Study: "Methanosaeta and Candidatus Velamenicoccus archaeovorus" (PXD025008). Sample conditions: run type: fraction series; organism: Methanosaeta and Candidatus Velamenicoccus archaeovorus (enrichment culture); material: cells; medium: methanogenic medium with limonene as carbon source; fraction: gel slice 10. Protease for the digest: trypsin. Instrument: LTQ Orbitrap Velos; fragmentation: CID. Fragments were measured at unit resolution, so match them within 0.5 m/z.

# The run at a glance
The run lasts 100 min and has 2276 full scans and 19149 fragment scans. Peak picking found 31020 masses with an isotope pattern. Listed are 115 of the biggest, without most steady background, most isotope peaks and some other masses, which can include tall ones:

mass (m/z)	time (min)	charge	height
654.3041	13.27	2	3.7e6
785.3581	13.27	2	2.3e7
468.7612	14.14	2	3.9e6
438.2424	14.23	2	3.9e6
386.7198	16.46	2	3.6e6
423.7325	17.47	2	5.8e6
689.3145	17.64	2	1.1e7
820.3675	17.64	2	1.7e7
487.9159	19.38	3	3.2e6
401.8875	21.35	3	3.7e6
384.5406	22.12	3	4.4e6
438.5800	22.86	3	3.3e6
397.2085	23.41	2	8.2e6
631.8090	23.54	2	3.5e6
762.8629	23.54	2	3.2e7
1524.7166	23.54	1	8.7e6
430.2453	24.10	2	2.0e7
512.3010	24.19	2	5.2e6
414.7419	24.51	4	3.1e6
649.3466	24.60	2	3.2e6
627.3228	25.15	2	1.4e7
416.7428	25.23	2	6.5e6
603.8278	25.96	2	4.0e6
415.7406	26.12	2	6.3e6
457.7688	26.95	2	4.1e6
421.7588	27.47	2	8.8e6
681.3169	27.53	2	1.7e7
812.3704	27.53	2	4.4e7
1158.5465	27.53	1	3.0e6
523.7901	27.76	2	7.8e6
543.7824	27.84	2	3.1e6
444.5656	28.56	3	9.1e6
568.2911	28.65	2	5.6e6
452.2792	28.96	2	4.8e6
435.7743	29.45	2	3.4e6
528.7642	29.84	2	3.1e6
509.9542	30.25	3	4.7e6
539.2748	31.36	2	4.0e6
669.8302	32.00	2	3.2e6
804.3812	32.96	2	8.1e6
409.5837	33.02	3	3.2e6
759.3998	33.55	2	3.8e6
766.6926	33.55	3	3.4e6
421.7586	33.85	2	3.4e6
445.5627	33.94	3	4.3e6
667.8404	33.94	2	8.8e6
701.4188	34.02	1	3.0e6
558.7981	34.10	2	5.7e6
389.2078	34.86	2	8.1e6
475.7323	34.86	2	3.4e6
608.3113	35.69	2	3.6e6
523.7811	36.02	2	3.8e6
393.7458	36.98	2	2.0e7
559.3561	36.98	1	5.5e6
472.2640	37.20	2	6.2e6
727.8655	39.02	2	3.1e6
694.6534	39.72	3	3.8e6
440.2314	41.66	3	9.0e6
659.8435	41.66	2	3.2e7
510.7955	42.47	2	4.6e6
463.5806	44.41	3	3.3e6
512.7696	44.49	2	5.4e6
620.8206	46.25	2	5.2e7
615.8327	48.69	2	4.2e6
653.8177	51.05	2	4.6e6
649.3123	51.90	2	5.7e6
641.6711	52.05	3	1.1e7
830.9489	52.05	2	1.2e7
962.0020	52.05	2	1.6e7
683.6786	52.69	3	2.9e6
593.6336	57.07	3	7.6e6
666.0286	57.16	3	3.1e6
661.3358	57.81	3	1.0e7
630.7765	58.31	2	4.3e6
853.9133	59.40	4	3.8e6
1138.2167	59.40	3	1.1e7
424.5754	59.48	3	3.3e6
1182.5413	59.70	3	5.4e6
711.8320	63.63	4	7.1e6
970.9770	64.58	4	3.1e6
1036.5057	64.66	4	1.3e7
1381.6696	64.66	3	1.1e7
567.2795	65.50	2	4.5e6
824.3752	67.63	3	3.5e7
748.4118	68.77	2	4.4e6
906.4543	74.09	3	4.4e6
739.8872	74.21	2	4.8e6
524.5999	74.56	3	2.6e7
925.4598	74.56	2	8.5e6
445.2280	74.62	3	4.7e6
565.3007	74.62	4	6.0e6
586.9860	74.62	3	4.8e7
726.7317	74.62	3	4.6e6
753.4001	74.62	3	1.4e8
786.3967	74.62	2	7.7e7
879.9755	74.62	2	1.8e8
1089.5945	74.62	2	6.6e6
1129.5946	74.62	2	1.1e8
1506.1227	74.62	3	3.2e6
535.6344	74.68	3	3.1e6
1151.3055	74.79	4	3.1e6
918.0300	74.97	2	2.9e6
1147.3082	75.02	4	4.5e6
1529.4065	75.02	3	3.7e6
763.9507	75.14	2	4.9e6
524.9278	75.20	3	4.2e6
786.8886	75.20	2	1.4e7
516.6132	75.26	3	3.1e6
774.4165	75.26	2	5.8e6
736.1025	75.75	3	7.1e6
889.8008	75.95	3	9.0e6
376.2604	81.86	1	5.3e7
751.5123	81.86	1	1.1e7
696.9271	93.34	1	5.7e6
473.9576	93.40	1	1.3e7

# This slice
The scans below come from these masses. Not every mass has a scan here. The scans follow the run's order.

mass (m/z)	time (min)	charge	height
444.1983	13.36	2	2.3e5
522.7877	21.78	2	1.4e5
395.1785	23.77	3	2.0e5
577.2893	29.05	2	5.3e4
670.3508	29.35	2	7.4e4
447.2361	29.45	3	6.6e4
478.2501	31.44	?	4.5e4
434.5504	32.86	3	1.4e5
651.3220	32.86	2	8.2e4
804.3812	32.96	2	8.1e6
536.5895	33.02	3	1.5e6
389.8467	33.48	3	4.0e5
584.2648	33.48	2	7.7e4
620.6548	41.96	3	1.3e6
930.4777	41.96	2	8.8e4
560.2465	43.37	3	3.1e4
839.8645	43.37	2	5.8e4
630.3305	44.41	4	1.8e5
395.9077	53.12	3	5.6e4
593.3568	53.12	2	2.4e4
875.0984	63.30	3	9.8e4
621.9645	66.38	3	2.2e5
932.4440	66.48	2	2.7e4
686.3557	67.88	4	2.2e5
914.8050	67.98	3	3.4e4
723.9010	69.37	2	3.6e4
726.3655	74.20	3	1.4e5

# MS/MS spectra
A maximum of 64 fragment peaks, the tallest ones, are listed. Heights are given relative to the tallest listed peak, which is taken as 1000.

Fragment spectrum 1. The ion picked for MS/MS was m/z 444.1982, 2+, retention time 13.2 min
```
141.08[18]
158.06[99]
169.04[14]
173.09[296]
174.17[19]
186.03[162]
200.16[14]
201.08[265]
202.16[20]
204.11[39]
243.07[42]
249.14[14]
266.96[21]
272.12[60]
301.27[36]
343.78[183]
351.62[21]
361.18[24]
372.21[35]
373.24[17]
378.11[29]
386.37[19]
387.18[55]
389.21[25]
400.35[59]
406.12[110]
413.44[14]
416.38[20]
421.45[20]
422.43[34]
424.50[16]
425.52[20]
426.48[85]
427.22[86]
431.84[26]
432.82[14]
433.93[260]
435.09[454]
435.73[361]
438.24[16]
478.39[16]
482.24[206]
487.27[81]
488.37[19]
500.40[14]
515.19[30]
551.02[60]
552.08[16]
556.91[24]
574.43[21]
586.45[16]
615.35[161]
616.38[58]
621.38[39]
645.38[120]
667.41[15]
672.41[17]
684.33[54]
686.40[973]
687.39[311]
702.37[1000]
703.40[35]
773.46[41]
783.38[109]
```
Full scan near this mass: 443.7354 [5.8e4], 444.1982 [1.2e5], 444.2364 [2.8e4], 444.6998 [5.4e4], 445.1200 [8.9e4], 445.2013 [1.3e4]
Assignment: NAGYYDGK
Estimated confidence: very high
Fragment ions: 204.11 -> y2, 482.24 -> y4, 645.38 -> y5, 702.37 -> y6, 773.46 -> y7, 387.18 -> y7(2+), 186.03 -> b2, 243.07 -> b3, 406.12 -> b4, 301.27 -> y3-H2O, 389.21 -> b4-NH3, 158.06 -> a2, 435.09 -> parent-H2O(2+), 703.40 -> y6+i

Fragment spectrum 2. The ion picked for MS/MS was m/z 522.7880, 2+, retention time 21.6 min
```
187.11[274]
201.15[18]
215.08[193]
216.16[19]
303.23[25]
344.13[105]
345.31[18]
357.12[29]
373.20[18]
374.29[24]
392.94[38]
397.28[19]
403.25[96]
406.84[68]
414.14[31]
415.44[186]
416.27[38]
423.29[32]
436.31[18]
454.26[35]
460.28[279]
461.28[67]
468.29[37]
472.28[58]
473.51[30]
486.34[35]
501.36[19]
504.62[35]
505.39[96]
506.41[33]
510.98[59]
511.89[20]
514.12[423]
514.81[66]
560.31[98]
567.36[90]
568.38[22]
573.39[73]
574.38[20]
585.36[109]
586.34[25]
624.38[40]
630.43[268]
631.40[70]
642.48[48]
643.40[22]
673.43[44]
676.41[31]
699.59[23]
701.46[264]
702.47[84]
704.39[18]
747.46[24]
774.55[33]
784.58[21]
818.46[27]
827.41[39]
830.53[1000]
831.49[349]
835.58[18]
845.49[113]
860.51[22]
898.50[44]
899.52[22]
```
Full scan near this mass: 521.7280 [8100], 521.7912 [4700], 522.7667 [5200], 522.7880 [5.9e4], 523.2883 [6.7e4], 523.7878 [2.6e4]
Assignment: TIEAGLGGQAK
Estimated confidence: very high
Fragment ions: 403.25 -> y4, 460.28 -> y5, 573.39 -> y6, 630.43 -> y7, 701.46 -> y8, 830.53 -> y9, 215.08 -> b2, 344.13 -> b3, 472.28 -> b5, 585.36 -> b6, 642.48 -> b7, 827.41 -> b9, 898.50 -> b10, 397.28 -> b4-H2O, 454.26 -> b5-H2O, 567.36 -> b6-H2O, 624.38 -> b7-H2O, 187.11 -> a2, 514.12 -> parent-H2O(2+), 461.28 -> y5+i, 568.38 -> b6-H2O+i, 574.38 -> y6+i, 586.34 -> b6+i, 631.40 -> y7+i, 643.40 -> b7+i, 702.47 -> y8+i, 831.49 -> y9+i, 899.52 -> b10+i

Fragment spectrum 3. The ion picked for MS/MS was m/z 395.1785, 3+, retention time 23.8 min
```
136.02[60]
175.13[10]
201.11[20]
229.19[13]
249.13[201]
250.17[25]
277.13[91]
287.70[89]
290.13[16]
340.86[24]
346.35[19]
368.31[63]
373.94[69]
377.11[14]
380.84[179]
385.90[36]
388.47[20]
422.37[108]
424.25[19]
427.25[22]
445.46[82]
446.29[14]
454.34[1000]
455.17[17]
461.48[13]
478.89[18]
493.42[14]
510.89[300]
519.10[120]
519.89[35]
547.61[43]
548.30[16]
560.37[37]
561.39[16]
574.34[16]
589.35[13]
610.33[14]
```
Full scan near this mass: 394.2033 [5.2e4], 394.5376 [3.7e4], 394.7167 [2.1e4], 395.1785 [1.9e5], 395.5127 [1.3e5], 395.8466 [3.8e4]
Assignment: YLM[Oxidation]GEFHDR
Estimated confidence: very high
Fragment ions: 427.25 -> y3, 287.70 -> y4(2+), 380.84 -> y6(2+), 454.34 -> y7(2+), 510.89 -> y8(2+), 277.13 -> b2, 445.46 -> y7-H2O(2+), 249.13 -> a2

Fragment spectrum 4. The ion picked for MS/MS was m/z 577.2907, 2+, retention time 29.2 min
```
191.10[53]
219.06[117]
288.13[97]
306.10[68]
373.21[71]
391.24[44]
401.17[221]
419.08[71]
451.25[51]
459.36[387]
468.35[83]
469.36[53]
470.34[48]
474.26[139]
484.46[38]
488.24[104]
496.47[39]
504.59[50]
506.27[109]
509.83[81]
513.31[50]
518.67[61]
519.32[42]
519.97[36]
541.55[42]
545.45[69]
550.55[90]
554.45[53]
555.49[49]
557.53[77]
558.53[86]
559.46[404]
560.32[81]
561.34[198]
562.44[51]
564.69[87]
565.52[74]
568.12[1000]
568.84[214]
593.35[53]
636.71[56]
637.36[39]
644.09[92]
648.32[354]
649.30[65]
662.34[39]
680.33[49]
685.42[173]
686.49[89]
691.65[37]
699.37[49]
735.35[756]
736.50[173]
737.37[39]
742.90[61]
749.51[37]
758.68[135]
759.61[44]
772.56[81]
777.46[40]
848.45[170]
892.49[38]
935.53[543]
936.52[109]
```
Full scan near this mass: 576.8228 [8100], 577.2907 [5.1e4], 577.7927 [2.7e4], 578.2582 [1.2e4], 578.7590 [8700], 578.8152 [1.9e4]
Assignment: AFSISSSPTEK
Estimated confidence: very high
Fragment ions: 474.26 -> y4, 561.34 -> y5, 648.32 -> y6, 735.35 -> y7, 848.45 -> y8, 935.53 -> y9, 468.35 -> y9(2+), 219.06 -> b2, 306.10 -> b3, 506.27 -> b5, 593.35 -> b6, 680.33 -> b7, 777.46 -> b8, 459.36 -> y9-H2O(2+), 288.13 -> b3-H2O, 401.17 -> b4-H2O, 488.24 -> b5-H2O, 662.34 -> b7-H2O, 191.10 -> a2, 391.24 -> a4, 568.12 -> parent-H2O(2+), 562.44 -> y5+i, 649.30 -> y6+i, 736.50 -> y7+i, 936.52 -> y9+i

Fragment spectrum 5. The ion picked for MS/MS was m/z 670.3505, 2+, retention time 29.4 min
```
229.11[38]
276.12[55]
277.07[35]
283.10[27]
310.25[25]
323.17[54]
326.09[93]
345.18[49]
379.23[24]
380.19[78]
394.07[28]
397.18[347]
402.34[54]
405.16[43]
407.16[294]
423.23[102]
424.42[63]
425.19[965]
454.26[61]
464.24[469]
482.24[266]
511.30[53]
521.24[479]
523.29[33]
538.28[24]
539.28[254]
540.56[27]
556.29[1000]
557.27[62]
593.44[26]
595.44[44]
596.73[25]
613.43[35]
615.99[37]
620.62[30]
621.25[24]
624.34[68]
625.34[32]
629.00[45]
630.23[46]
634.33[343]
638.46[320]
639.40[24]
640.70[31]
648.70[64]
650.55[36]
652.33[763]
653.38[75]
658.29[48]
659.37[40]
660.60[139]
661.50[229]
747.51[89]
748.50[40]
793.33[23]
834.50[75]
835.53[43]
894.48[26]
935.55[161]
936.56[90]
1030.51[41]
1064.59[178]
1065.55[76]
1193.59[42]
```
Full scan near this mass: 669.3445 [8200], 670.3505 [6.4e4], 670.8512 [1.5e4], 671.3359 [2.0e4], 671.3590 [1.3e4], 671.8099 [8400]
Assignment: M[Oxidation]KETSPLNLYK
Estimated confidence: high
Fragment ions: 310.25 -> y2, 423.23 -> y3, 650.55 -> y5, 326.09 -> y5(2+), 747.51 -> y6, 834.50 -> y7, 935.55 -> y8, 1064.59 -> y9, 276.12 -> b2, 405.16 -> b3, 1030.51 -> b9, 1193.59 -> b10, 661.50 -> parent-H2O(2+), 748.50 -> y6+i, 835.53 -> y7+i, 936.56 -> y8+i, 1065.55 -> y9+i

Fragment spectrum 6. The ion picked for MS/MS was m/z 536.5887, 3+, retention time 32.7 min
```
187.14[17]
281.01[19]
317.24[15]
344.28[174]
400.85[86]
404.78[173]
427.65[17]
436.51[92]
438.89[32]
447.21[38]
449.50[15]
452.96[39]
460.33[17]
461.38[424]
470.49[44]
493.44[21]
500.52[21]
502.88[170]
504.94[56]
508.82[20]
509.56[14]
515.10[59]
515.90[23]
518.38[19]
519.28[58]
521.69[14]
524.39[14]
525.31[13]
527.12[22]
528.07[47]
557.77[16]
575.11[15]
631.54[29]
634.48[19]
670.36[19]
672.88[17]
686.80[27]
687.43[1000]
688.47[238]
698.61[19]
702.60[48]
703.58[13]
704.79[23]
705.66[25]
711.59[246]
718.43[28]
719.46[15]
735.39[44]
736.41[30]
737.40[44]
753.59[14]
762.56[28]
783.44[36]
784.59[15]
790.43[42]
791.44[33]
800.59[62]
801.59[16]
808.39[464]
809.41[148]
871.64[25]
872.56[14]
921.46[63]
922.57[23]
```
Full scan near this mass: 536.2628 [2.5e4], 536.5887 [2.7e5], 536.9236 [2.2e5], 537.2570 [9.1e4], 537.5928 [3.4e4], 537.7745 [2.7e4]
Assignment: SVGSEYNALPNAEEK
Estimated confidence: very high
Fragment ions: 687.43 -> y6, 344.28 -> y6(2+), 800.59 -> y7, 400.85 -> y7(2+), 871.64 -> y8, 436.51 -> y8(2+), 493.44 -> y9(2+), 711.59 -> y13(2+), 737.40 -> b7, 808.39 -> b8, 404.78 -> b8(2+), 921.46 -> b9, 461.38 -> b9(2+), 783.44 -> y7-NH3, 790.43 -> b8-H2O, 688.47 -> y6+i, 784.59 -> y7-NH3+i, 801.59 -> y7+i, 809.41 -> b8+i, 872.56 -> y8+i, 922.57 -> b9+i

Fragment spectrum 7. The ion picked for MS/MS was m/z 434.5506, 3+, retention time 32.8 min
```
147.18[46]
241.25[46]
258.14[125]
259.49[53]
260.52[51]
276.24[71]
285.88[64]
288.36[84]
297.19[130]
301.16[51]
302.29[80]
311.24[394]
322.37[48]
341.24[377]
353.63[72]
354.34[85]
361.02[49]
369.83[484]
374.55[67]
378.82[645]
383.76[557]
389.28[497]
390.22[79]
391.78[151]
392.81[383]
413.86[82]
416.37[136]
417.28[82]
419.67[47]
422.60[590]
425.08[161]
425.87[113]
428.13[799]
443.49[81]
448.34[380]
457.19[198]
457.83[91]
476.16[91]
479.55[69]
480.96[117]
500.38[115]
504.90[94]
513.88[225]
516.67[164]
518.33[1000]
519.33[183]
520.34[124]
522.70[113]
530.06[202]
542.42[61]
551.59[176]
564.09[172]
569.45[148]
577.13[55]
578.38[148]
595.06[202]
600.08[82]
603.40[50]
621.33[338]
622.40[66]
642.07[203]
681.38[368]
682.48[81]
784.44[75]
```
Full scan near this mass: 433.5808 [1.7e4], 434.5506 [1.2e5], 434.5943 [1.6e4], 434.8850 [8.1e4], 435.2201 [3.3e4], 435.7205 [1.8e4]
Assignment: TRFDTYELEK
Estimated confidence: very high
Fragment ions: 147.18 -> y1, 276.24 -> y2, 389.28 -> y3, 518.33 -> y4, 681.38 -> y5, 341.24 -> y5(2+), 391.78 -> y6(2+), 522.70 -> y8(2+), 258.14 -> b2, 621.33 -> b5, 311.24 -> b5(2+), 784.44 -> b6, 392.81 -> b6(2+), 457.19 -> b7(2+), 578.38 -> b9(2+), 500.38 -> y4-H2O, 241.25 -> b2-NH3, 603.40 -> b5-H2O, 302.29 -> b5-H2O(2+), 448.34 -> b7-H2O(2+), 504.90 -> b8-H2O(2+), 569.45 -> b9-H2O(2+), 513.88 -> b8(2+) or y8-H2O(2+), 390.22 -> y3+i, 519.33 -> y4+i, 622.40 -> b5+i, 682.48 -> y5+i

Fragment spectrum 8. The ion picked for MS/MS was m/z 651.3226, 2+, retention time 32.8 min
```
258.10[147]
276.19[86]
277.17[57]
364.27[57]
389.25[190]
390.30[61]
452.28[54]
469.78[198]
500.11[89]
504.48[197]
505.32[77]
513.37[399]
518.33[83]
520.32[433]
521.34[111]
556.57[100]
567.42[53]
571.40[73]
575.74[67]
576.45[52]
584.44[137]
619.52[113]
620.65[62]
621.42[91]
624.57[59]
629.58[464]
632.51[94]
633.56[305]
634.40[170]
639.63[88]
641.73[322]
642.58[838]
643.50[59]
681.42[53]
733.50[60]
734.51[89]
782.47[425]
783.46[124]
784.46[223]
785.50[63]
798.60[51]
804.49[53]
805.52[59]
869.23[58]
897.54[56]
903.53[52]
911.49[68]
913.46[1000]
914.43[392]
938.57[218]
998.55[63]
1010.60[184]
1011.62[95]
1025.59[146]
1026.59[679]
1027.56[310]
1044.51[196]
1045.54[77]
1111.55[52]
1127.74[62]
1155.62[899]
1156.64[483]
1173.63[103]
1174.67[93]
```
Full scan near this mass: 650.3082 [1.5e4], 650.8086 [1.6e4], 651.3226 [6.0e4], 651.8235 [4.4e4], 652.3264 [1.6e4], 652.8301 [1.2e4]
Same neutral mass as scan 7, in a different charge state and at about the same time. The peaks in common include scan 7's b2, b5, b6, y2, y3, y4 and y5.
Assignment: TRFDTYELEK
Estimated confidence: very high
Fragment ions: 276.19 -> y2, 389.25 -> y3, 518.33 -> y4, 681.42 -> y5, 782.47 -> y6, 897.54 -> y7, 1044.51 -> y8, 258.10 -> b2, 520.32 -> b4, 621.42 -> b5, 784.46 -> b6, 913.46 -> b7, 1026.59 -> b8, 1155.62 -> b9, 998.55 -> a8, 642.58 -> parent-H2O(2+), 390.30 -> y3+i, 521.34 -> b4+i, 783.46 -> y6+i, 785.50 -> b6+i, 914.43 -> b7+i, 1027.56 -> b8+i, 1045.54 -> y8+i, 1156.64 -> b9+i

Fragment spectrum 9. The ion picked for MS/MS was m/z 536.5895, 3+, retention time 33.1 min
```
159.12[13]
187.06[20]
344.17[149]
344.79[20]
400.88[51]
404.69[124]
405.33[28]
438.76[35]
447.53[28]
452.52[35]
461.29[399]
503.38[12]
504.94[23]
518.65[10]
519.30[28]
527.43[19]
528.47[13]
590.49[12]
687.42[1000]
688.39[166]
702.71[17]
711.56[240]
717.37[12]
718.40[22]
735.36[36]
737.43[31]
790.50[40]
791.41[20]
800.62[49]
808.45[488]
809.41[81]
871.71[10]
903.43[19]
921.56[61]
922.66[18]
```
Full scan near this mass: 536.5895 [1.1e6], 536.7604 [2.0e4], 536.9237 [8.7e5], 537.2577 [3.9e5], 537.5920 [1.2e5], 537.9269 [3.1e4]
The same precursor as scan 6 and at about the same time. Shared peaks include that scan's b8(2+), b9, b9(2+), y6, y6(2+), y7, y7(2+) and y13(2+).
Assignment: SVGSEYNALPNAEEK
Estimated confidence: high
Fragment ions: 405.33 -> y3, 687.42 -> y6, 344.17 -> y6(2+), 800.62 -> y7, 400.88 -> y7(2+), 711.56 -> y13(2+), 737.43 -> b7, 808.45 -> b8, 404.69 -> b8(2+), 921.56 -> b9, 461.29 -> b9(2+), 790.50 -> b8-H2O, 452.52 -> b9-H2O(2+), 688.39 -> y6+i, 809.41 -> b8+i, 922.66 -> b9+i

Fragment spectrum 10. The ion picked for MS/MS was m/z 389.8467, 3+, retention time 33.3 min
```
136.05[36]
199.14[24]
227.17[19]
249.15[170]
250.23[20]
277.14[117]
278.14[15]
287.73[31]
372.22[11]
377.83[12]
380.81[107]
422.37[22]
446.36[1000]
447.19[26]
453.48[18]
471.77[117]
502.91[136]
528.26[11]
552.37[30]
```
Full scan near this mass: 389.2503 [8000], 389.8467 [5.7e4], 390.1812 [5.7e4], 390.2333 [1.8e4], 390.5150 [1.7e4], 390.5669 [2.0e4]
Against scan 3, this peptide measures about 16.00 Da lighter. The peaks in common include that scan's b2, y4(2+) and y6(2+). Shifted by that mass, divided by the ion's charge: that scan's y7(2+) to 446.36, y8(2+) to 502.91.
Assignment: YLMGEFHDR
Estimated confidence: very high
Fragment ions: 287.73 -> y4(2+), 380.81 -> y6(2+), 446.36 -> y7(2+), 502.91 -> y8(2+), 277.14 -> b2, 249.15 -> a2

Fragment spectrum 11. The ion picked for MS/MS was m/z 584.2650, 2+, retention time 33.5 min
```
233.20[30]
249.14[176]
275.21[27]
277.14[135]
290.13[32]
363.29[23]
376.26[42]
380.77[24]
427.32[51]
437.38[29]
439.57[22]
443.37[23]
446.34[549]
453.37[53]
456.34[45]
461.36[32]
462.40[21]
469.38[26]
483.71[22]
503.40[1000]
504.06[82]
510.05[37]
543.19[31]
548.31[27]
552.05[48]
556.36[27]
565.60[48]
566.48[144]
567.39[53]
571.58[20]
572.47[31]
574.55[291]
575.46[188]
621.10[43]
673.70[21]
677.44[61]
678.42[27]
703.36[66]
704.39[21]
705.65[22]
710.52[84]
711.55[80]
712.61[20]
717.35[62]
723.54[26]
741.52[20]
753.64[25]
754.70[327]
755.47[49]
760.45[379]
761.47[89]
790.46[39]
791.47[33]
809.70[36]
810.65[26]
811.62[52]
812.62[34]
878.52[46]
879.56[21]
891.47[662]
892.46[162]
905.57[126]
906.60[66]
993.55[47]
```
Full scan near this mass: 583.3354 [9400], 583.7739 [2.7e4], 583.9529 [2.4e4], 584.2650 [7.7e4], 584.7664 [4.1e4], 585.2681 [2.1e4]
The same neutral mass as scan 10, in a different charge state and at about the same time. Recurring here: scan 10's b2, y6(2+) and y7(2+).
Assignment: YLMGEFHDR
Estimated confidence: very high
Fragment ions: 427.32 -> y3, 703.36 -> y5, 760.45 -> y6, 380.77 -> y6(2+), 891.47 -> y7, 446.34 -> y7(2+), 277.14 -> b2, 741.52 -> b6, 878.52 -> b7, 993.55 -> b8, 556.36 -> y4-H2O, 249.14 -> a2, 704.39 -> y5+i, 761.47 -> y6+i, 879.56 -> b7+i, 892.46 -> y7+i

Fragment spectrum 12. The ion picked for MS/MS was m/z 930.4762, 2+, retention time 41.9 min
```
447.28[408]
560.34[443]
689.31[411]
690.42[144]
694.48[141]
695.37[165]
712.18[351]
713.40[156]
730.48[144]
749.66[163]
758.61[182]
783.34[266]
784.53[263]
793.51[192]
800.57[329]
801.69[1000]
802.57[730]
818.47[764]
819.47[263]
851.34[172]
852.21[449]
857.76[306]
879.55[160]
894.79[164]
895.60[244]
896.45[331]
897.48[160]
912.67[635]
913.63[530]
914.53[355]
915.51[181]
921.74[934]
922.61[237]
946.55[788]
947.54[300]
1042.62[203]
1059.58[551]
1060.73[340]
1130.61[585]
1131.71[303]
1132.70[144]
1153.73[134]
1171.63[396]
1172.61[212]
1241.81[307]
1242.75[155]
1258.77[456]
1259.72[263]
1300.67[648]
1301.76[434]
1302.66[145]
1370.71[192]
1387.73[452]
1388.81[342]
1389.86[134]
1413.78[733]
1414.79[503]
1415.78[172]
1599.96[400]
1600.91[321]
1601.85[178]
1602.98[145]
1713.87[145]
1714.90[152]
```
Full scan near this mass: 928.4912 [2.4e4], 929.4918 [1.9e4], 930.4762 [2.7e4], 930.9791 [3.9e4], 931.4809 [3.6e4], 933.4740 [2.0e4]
Assignment: ASVSQEQALKEELWNK
Estimated confidence: very high
Fragment ions: 447.28 -> y3, 560.34 -> y4, 689.31 -> y5, 818.47 -> y6, 946.55 -> y7, 1059.58 -> y8, 1130.61 -> y9, 1258.77 -> y10, 1387.73 -> y11, 694.48 -> y11(2+), 758.61 -> y12(2+), 730.48 -> b7, 1042.62 -> b10, 1171.63 -> b11, 1300.67 -> b12, 1413.78 -> b13, 1599.96 -> b14, 800.57 -> b14(2+), 1713.87 -> b15, 1370.71 -> y11-NH3, 749.66 -> y12-H2O(2+), 783.34 -> b8-H2O, 896.45 -> b9-H2O, 921.74 -> parent-H2O(2+), 690.42 -> y5+i, 819.47 -> y6+i, 947.54 -> y7+i, 1060.73 -> y8+i, 1131.71 -> y9+i, 1172.61 -> b11+i, 1259.72 -> y10+i, 1301.76 -> b12+i, 1388.81 -> y11+i, 1414.79 -> b13+i, 1600.91 -> b14+i, 1714.90 -> b15+i

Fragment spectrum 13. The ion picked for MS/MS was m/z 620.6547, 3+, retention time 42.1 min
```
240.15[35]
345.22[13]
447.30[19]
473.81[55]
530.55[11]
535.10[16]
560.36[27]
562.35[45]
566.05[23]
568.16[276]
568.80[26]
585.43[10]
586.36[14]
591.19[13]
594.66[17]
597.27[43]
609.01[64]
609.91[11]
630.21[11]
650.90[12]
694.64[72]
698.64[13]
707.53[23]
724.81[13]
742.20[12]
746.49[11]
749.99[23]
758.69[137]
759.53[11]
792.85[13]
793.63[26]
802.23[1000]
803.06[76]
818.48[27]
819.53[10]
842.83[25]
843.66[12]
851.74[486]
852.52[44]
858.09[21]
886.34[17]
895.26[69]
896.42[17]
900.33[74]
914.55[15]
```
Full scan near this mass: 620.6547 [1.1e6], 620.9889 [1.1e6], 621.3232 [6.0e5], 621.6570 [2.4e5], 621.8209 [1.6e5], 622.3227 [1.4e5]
The same neutral mass as scan 12, at another charge and at about the same time. The peaks in common include that scan's y4, y6, y11(2+) and y12(2+).
Assignment: ASVSQEQALKEELWNK
Estimated confidence: very high
Fragment ions: 560.36 -> y4, 818.48 -> y6, 473.81 -> y7(2+), 566.05 -> y9(2+), 694.64 -> y11(2+), 758.69 -> y12(2+), 802.23 -> y13(2+), 851.74 -> y14(2+), 568.16 -> y14(3+), 895.26 -> y15(2+), 597.27 -> y15(3+), 707.53 -> b13(2+), 240.15 -> b3-H2O, 819.53 -> y6+i

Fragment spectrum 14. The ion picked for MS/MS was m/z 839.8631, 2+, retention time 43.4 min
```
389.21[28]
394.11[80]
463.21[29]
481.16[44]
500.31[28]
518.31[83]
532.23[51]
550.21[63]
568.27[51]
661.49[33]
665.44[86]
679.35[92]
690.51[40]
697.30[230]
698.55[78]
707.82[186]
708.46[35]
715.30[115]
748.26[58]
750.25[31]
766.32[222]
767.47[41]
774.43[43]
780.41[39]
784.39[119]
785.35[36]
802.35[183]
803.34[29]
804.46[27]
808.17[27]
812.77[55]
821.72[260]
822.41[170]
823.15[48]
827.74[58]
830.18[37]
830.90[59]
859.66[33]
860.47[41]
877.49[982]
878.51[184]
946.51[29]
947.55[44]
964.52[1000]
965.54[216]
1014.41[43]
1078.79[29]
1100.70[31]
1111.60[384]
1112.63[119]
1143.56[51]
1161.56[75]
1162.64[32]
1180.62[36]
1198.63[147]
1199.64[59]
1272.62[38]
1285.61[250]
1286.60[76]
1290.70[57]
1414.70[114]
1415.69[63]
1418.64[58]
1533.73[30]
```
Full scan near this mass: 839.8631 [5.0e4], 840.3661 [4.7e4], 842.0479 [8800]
Assignment: TYESSFSPDFEQNK
Estimated confidence: very high
Fragment ions: 389.21 -> y3, 518.31 -> y4, 665.44 -> y5, 780.41 -> y6, 877.49 -> y7, 964.52 -> y8, 1111.60 -> y9, 1198.63 -> y10, 1285.61 -> y11, 1414.70 -> y12, 707.82 -> y12(2+), 394.11 -> b3, 481.16 -> b4, 568.27 -> b5, 715.30 -> b6, 802.35 -> b7, 1014.41 -> b9, 1161.56 -> b10, 1290.70 -> b11, 1418.64 -> b12, 500.31 -> y4-H2O, 860.47 -> y7-NH3, 946.51 -> y8-H2O, 947.55 -> y8-NH3, 1180.62 -> y10-H2O, 463.21 -> b4-H2O, 550.21 -> b5-H2O, 697.30 -> b6-H2O, 784.39 -> b7-H2O, 1143.56 -> b10-H2O, 1272.62 -> b11-H2O, 774.43 -> a7, 830.90 -> parent-H2O(2+), 785.35 -> b7-H2O+i, 803.34 -> b7+i, 878.51 -> y7+i, 965.54 -> y8+i, 1112.63 -> y9+i, 1162.64 -> b10+i, 1199.64 -> y10+i, 1286.60 -> y11+i, 1415.69 -> y12+i

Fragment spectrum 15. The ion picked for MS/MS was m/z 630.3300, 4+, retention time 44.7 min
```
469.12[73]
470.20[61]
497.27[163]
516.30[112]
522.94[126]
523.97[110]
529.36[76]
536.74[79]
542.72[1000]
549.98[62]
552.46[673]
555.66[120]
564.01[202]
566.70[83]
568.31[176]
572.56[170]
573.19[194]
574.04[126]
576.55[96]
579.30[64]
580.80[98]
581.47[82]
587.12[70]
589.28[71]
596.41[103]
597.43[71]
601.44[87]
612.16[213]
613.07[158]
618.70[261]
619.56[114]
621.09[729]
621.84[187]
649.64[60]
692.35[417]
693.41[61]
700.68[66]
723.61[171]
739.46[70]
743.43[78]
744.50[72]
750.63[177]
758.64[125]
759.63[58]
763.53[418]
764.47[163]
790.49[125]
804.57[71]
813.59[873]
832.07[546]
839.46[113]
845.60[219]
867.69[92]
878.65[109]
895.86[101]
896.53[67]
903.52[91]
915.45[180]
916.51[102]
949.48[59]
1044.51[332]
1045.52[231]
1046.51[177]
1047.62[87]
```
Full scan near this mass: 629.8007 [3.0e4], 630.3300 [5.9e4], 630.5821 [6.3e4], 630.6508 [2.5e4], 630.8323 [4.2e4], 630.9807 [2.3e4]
Assignment: unassigned

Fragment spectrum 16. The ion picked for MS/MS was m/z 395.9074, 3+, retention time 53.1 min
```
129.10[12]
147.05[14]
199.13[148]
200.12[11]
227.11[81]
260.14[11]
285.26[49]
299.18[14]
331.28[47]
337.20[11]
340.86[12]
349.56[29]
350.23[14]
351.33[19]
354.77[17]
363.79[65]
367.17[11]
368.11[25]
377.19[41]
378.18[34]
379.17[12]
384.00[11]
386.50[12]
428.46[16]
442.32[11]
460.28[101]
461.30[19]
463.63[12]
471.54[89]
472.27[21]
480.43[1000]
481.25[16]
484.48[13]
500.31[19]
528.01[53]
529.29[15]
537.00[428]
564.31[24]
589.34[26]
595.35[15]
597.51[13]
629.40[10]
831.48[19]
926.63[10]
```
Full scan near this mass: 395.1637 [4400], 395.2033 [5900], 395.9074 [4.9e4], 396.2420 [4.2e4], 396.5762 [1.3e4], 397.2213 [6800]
Assignment: LIKELEEALK
Estimated confidence: very high
Fragment ions: 331.28 -> y3, 460.28 -> y4, 589.34 -> y5, 831.48 -> y7, 480.43 -> y8(2+), 537.00 -> y9(2+), 227.11 -> b2, 363.79 -> b6(2+), 471.54 -> y8-H2O(2+), 528.01 -> y9-H2O(2+), 199.13 -> a2, 461.30 -> y4+i

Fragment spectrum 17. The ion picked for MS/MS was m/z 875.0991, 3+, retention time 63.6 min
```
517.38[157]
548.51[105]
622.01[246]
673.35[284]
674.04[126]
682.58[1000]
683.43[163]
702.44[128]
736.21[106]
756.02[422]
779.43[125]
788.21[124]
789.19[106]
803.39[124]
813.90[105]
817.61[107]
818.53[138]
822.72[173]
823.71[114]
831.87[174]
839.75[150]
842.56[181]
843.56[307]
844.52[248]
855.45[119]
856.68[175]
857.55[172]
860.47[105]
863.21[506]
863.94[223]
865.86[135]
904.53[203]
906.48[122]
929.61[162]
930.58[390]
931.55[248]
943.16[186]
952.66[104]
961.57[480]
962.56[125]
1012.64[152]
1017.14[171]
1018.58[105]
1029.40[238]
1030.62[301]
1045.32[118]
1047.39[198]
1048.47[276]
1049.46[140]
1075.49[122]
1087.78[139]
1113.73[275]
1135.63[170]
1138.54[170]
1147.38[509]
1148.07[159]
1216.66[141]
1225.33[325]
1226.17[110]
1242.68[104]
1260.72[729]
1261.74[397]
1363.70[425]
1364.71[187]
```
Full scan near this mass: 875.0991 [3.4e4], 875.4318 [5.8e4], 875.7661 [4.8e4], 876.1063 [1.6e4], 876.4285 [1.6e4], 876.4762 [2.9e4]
Assignment: LGALKGDDELTFPMSSGTTNAWGVR
Estimated confidence: very high
Fragment ions: 517.38 -> y4, 702.44 -> y6, 803.39 -> y7, 904.53 -> y8, 961.57 -> y9, 1048.47 -> y10, 1135.63 -> y11, 1363.70 -> y13, 682.58 -> y13(2+), 756.02 -> y14(2+), 863.21 -> y16(2+), 1012.64 -> b10, 1113.73 -> b11, 1260.72 -> b12, 860.47 -> b17(2+), 1018.58 -> b20(2+), 1147.38 -> b22(2+), 1225.33 -> b24(2+), 1242.68 -> b12-H2O, 622.01 -> b12-H2O(2+), 779.43 -> b15-H2O(2+), 952.66 -> b19-H2O(2+), 962.56 -> y9+i, 1049.46 -> y10+i, 1261.74 -> b12+i, 1364.71 -> y13+i

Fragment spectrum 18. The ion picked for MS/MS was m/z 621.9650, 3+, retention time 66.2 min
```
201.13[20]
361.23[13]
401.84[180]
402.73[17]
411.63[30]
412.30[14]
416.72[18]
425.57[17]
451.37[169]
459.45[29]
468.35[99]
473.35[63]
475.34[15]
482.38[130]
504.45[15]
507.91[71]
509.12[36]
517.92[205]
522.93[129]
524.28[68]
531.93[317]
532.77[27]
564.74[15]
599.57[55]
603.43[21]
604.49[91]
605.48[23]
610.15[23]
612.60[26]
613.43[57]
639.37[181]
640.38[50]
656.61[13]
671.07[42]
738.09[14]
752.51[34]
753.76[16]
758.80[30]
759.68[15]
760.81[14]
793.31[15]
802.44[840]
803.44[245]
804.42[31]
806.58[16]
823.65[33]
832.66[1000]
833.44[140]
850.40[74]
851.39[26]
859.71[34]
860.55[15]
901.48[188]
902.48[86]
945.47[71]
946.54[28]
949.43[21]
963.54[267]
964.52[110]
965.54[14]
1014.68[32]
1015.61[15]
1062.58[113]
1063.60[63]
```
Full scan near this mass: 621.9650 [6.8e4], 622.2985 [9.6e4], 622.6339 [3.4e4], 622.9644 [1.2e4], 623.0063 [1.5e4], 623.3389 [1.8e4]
Assignment: SIFDHSYLVYDYVDK
Estimated confidence: very high
Fragment ions: 524.28 -> y4, 639.37 -> y5, 802.44 -> y6, 401.84 -> y6(2+), 901.48 -> y7, 451.37 -> y7(2+), 1014.68 -> y8, 507.91 -> y8(2+), 468.35 -> y11(3+), 758.80 -> y12(2+), 832.66 -> y13(2+), 201.13 -> b2, 850.40 -> b7, 963.54 -> b8, 482.38 -> b8(2+), 1062.58 -> b9, 531.93 -> b9(2+), 613.43 -> b10(2+), 671.07 -> b11(2+), 752.51 -> b12(2+), 945.47 -> b8-H2O, 473.35 -> b8-H2O(2+), 522.93 -> b9-H2O(2+), 604.49 -> b10-H2O(2+), 640.38 -> y5+i, 803.44 -> y6+i, 851.39 -> b7+i, 902.48 -> y7+i, 946.54 -> b8-H2O+i, 964.52 -> b8+i, 1015.61 -> y8+i, 1063.60 -> b9+i

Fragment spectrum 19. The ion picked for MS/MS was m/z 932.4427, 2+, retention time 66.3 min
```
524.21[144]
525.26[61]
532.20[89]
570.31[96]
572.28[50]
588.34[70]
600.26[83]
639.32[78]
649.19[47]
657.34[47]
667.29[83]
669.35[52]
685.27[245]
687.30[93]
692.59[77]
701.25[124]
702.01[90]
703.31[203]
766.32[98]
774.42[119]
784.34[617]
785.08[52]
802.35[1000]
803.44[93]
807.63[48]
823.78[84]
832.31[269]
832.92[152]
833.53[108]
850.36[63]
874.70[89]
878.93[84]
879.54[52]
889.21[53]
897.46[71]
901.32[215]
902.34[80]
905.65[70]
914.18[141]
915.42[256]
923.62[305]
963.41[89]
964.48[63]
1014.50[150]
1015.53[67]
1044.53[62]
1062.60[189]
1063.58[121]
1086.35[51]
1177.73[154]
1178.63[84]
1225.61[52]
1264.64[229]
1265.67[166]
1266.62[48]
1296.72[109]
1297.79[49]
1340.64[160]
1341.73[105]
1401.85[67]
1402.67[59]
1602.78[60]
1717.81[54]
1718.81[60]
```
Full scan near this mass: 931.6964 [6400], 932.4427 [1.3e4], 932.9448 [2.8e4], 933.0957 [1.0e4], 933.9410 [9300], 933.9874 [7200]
Same neutral mass as scan 18, in a different charge state and at about the same time. The peaks in common include scan 18's b7, b8, b9, y4, y5, y6, y7 and y8.
Assignment: SIFDHSYLVYDYVDK
Estimated confidence: very high
Fragment ions: 524.21 -> y4, 639.32 -> y5, 802.35 -> y6, 901.32 -> y7, 1014.50 -> y8, 1177.73 -> y9, 1264.64 -> y10, 701.25 -> y11(2+), 889.21 -> y14(2+), 600.26 -> b5, 687.30 -> b6, 850.36 -> b7, 963.41 -> b8, 1062.60 -> b9, 1225.61 -> b10, 1340.64 -> b11, 1602.78 -> b13, 1717.81 -> b14, 784.34 -> y6-H2O, 669.35 -> b6-H2O, 1044.53 -> b9-H2O, 572.28 -> a5, 832.31 -> b7-H2O or y13(2+), 923.62 -> parent-H2O(2+), 525.26 -> y4+i, 803.44 -> y6+i, 902.34 -> y7+i, 964.48 -> b8+i, 1015.53 -> y8+i, 1063.58 -> b9+i, 1178.63 -> y9+i, 1265.67 -> y10+i, 1341.73 -> b11+i, 1718.81 -> b14+i

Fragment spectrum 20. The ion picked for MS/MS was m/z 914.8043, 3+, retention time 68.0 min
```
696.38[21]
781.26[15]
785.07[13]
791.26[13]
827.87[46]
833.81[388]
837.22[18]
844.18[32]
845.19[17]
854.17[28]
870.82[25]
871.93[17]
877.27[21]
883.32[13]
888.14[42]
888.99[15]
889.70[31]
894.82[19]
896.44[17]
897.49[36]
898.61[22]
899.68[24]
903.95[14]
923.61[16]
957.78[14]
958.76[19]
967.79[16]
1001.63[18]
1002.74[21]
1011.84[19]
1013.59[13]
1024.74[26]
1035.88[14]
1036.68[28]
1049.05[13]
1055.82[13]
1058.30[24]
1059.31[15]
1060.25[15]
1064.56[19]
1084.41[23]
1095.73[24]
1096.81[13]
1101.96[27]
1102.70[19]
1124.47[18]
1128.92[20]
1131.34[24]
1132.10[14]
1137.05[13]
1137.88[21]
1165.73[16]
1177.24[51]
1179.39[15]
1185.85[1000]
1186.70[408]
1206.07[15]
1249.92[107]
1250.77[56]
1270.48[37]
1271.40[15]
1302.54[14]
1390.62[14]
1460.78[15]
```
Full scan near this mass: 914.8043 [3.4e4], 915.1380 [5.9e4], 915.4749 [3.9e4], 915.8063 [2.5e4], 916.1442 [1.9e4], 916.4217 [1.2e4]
Assignment: IMKPASIAEELVASHEINLAEYEGK
Estimated confidence: very high
Fragment ions: 696.38 -> y6, 1036.68 -> y9, 1058.30 -> y19(2+), 1185.85 -> y22(2+), 1249.92 -> y23(2+), 833.81 -> y23(3+), 877.27 -> y24(3+), 854.17 -> b16(2+), 1270.48 -> b23(2+)

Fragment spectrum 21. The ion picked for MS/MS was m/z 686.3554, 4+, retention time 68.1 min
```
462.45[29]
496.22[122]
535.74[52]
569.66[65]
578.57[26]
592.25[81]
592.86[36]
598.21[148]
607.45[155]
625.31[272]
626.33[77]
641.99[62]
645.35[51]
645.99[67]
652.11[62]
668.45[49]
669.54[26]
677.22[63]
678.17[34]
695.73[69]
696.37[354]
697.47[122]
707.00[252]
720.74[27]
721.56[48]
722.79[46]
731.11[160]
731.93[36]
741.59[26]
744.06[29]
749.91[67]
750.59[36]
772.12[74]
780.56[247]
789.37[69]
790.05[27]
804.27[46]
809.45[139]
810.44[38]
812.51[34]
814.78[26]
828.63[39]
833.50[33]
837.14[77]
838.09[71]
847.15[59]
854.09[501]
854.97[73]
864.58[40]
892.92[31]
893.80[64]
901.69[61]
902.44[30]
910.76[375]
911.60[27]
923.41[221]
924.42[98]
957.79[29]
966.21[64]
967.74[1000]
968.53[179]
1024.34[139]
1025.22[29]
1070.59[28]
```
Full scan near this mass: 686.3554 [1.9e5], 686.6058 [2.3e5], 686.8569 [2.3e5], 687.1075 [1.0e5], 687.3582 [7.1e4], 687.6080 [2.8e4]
Assignment: IMKPASIAEELVASHEINLAEYEGK
Estimated confidence: very high
Fragment ions: 496.22 -> y4, 625.31 -> y5, 696.37 -> y6, 809.45 -> y7, 923.41 -> y8, 731.11 -> y13(2+), 812.51 -> b8, 1070.59 -> b10, 592.25 -> b11(2+), 854.09 -> b16(2+), 910.76 -> b17(2+), 607.45 -> b17(3+), 967.74 -> b18(2+), 1024.34 -> b19(2+), 707.00 -> b20(3+), 780.56 -> y14(2+) or b15-H2O(2+), 626.33 -> y5+i, 697.47 -> y6+i, 810.44 -> y7+i, 924.42 -> y8+i

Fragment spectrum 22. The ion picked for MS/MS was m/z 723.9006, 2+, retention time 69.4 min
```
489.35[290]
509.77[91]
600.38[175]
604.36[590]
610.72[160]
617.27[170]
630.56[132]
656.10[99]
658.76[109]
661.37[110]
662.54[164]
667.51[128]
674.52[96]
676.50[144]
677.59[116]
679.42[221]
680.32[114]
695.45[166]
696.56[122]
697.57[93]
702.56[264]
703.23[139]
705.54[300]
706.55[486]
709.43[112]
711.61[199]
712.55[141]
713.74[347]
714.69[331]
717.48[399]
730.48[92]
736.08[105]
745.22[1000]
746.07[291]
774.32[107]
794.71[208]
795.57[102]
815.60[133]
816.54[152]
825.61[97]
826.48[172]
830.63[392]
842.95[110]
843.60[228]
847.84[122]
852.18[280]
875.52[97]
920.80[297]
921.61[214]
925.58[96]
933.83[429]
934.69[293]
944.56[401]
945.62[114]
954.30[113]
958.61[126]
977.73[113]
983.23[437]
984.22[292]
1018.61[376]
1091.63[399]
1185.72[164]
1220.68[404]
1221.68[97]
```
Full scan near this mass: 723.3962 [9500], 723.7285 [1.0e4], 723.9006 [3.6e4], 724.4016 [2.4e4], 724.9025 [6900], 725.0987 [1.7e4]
Assignment: ILEFNLIDNISR
Estimated confidence: very high
Fragment ions: 489.35 -> y4, 604.36 -> y5, 717.48 -> y6, 830.63 -> y7, 944.56 -> y8, 1091.63 -> y9, 1220.68 -> y10, 667.51 -> y11(2+), 617.27 -> b5, 730.48 -> b6, 843.60 -> b7, 958.61 -> b8, 1185.72 -> b10, 600.38 -> b5-NH3, 825.61 -> b7-H2O, 826.48 -> b7-NH3, 945.62 -> y8+i, 1221.68 -> y10+i

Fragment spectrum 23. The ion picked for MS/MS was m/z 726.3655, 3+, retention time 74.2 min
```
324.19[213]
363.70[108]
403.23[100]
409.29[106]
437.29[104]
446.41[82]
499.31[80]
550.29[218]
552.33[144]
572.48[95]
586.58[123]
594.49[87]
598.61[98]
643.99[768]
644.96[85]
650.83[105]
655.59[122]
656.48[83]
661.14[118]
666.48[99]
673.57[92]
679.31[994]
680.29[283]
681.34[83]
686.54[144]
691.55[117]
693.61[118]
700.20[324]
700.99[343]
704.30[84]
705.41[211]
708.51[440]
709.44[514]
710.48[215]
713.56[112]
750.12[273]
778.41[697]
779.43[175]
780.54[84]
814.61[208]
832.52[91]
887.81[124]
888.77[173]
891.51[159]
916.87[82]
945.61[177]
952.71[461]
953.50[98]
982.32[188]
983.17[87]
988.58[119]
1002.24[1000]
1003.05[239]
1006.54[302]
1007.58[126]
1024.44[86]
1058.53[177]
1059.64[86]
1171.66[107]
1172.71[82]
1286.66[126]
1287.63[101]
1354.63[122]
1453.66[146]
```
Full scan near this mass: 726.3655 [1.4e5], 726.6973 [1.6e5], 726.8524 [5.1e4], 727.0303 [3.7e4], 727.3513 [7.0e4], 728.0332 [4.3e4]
Assignment: VDMVQDKELIDLVEM[Oxidation]EVR
Estimated confidence: very high
Fragment ions: 403.23 -> y3, 550.29 -> y4, 679.31 -> y5, 778.41 -> y6, 891.51 -> y7, 446.41 -> y7(2+), 1006.54 -> y8, 982.32 -> y16(2+), 693.61 -> y17(3+), 1058.53 -> b9, 1171.66 -> b10, 586.58 -> b10(2+), 1286.66 -> b11, 643.99 -> b11(2+), 700.20 -> b12(2+), 750.12 -> b13(2+), 814.61 -> b14(2+), 952.71 -> b16(2+), 1002.24 -> b17(2+), 691.55 -> b12-H2O(2+), 680.29 -> y5+i, 779.43 -> y6+i, 1007.58 -> y8+i, 1059.64 -> b9+i, 1172.71 -> b10+i, 1287.63 -> b11+i

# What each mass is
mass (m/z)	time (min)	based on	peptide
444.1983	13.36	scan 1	NAGYYDGK
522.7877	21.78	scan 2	TIEAGLGGQAK
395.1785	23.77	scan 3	YLM[Oxidation]GEFHDR
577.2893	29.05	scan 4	AFSISSSPTEK
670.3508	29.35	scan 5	M[Oxidation]KETSPLNLYK
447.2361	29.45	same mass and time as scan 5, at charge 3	M[Oxidation]KETSPLNLYK
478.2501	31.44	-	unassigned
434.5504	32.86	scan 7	TRFDTYELEK
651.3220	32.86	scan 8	TRFDTYELEK
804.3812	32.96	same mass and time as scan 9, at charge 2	SVGSEYNALPNAEEK
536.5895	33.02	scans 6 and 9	SVGSEYNALPNAEEK
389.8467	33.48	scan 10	YLMGEFHDR
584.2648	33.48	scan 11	YLMGEFHDR
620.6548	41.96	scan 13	ASVSQEQALKEELWNK
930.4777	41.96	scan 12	ASVSQEQALKEELWNK
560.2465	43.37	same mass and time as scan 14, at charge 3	TYESSFSPDFEQNK
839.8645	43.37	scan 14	TYESSFSPDFEQNK
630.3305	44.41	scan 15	unassigned
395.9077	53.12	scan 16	LIKELEEALK
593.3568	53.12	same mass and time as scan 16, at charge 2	LIKELEEALK
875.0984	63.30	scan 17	LGALKGDDELTFPMSSGTTNAWGVR
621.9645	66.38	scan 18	SIFDHSYLVYDYVDK
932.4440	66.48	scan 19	SIFDHSYLVYDYVDK
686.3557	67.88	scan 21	IMKPASIAEELVASHEINLAEYEGK
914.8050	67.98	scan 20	IMKPASIAEELVASHEINLAEYEGK
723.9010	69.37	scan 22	ILEFNLIDNISR
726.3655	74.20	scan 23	VDMVQDKELIDLVEM[Oxidation]EVR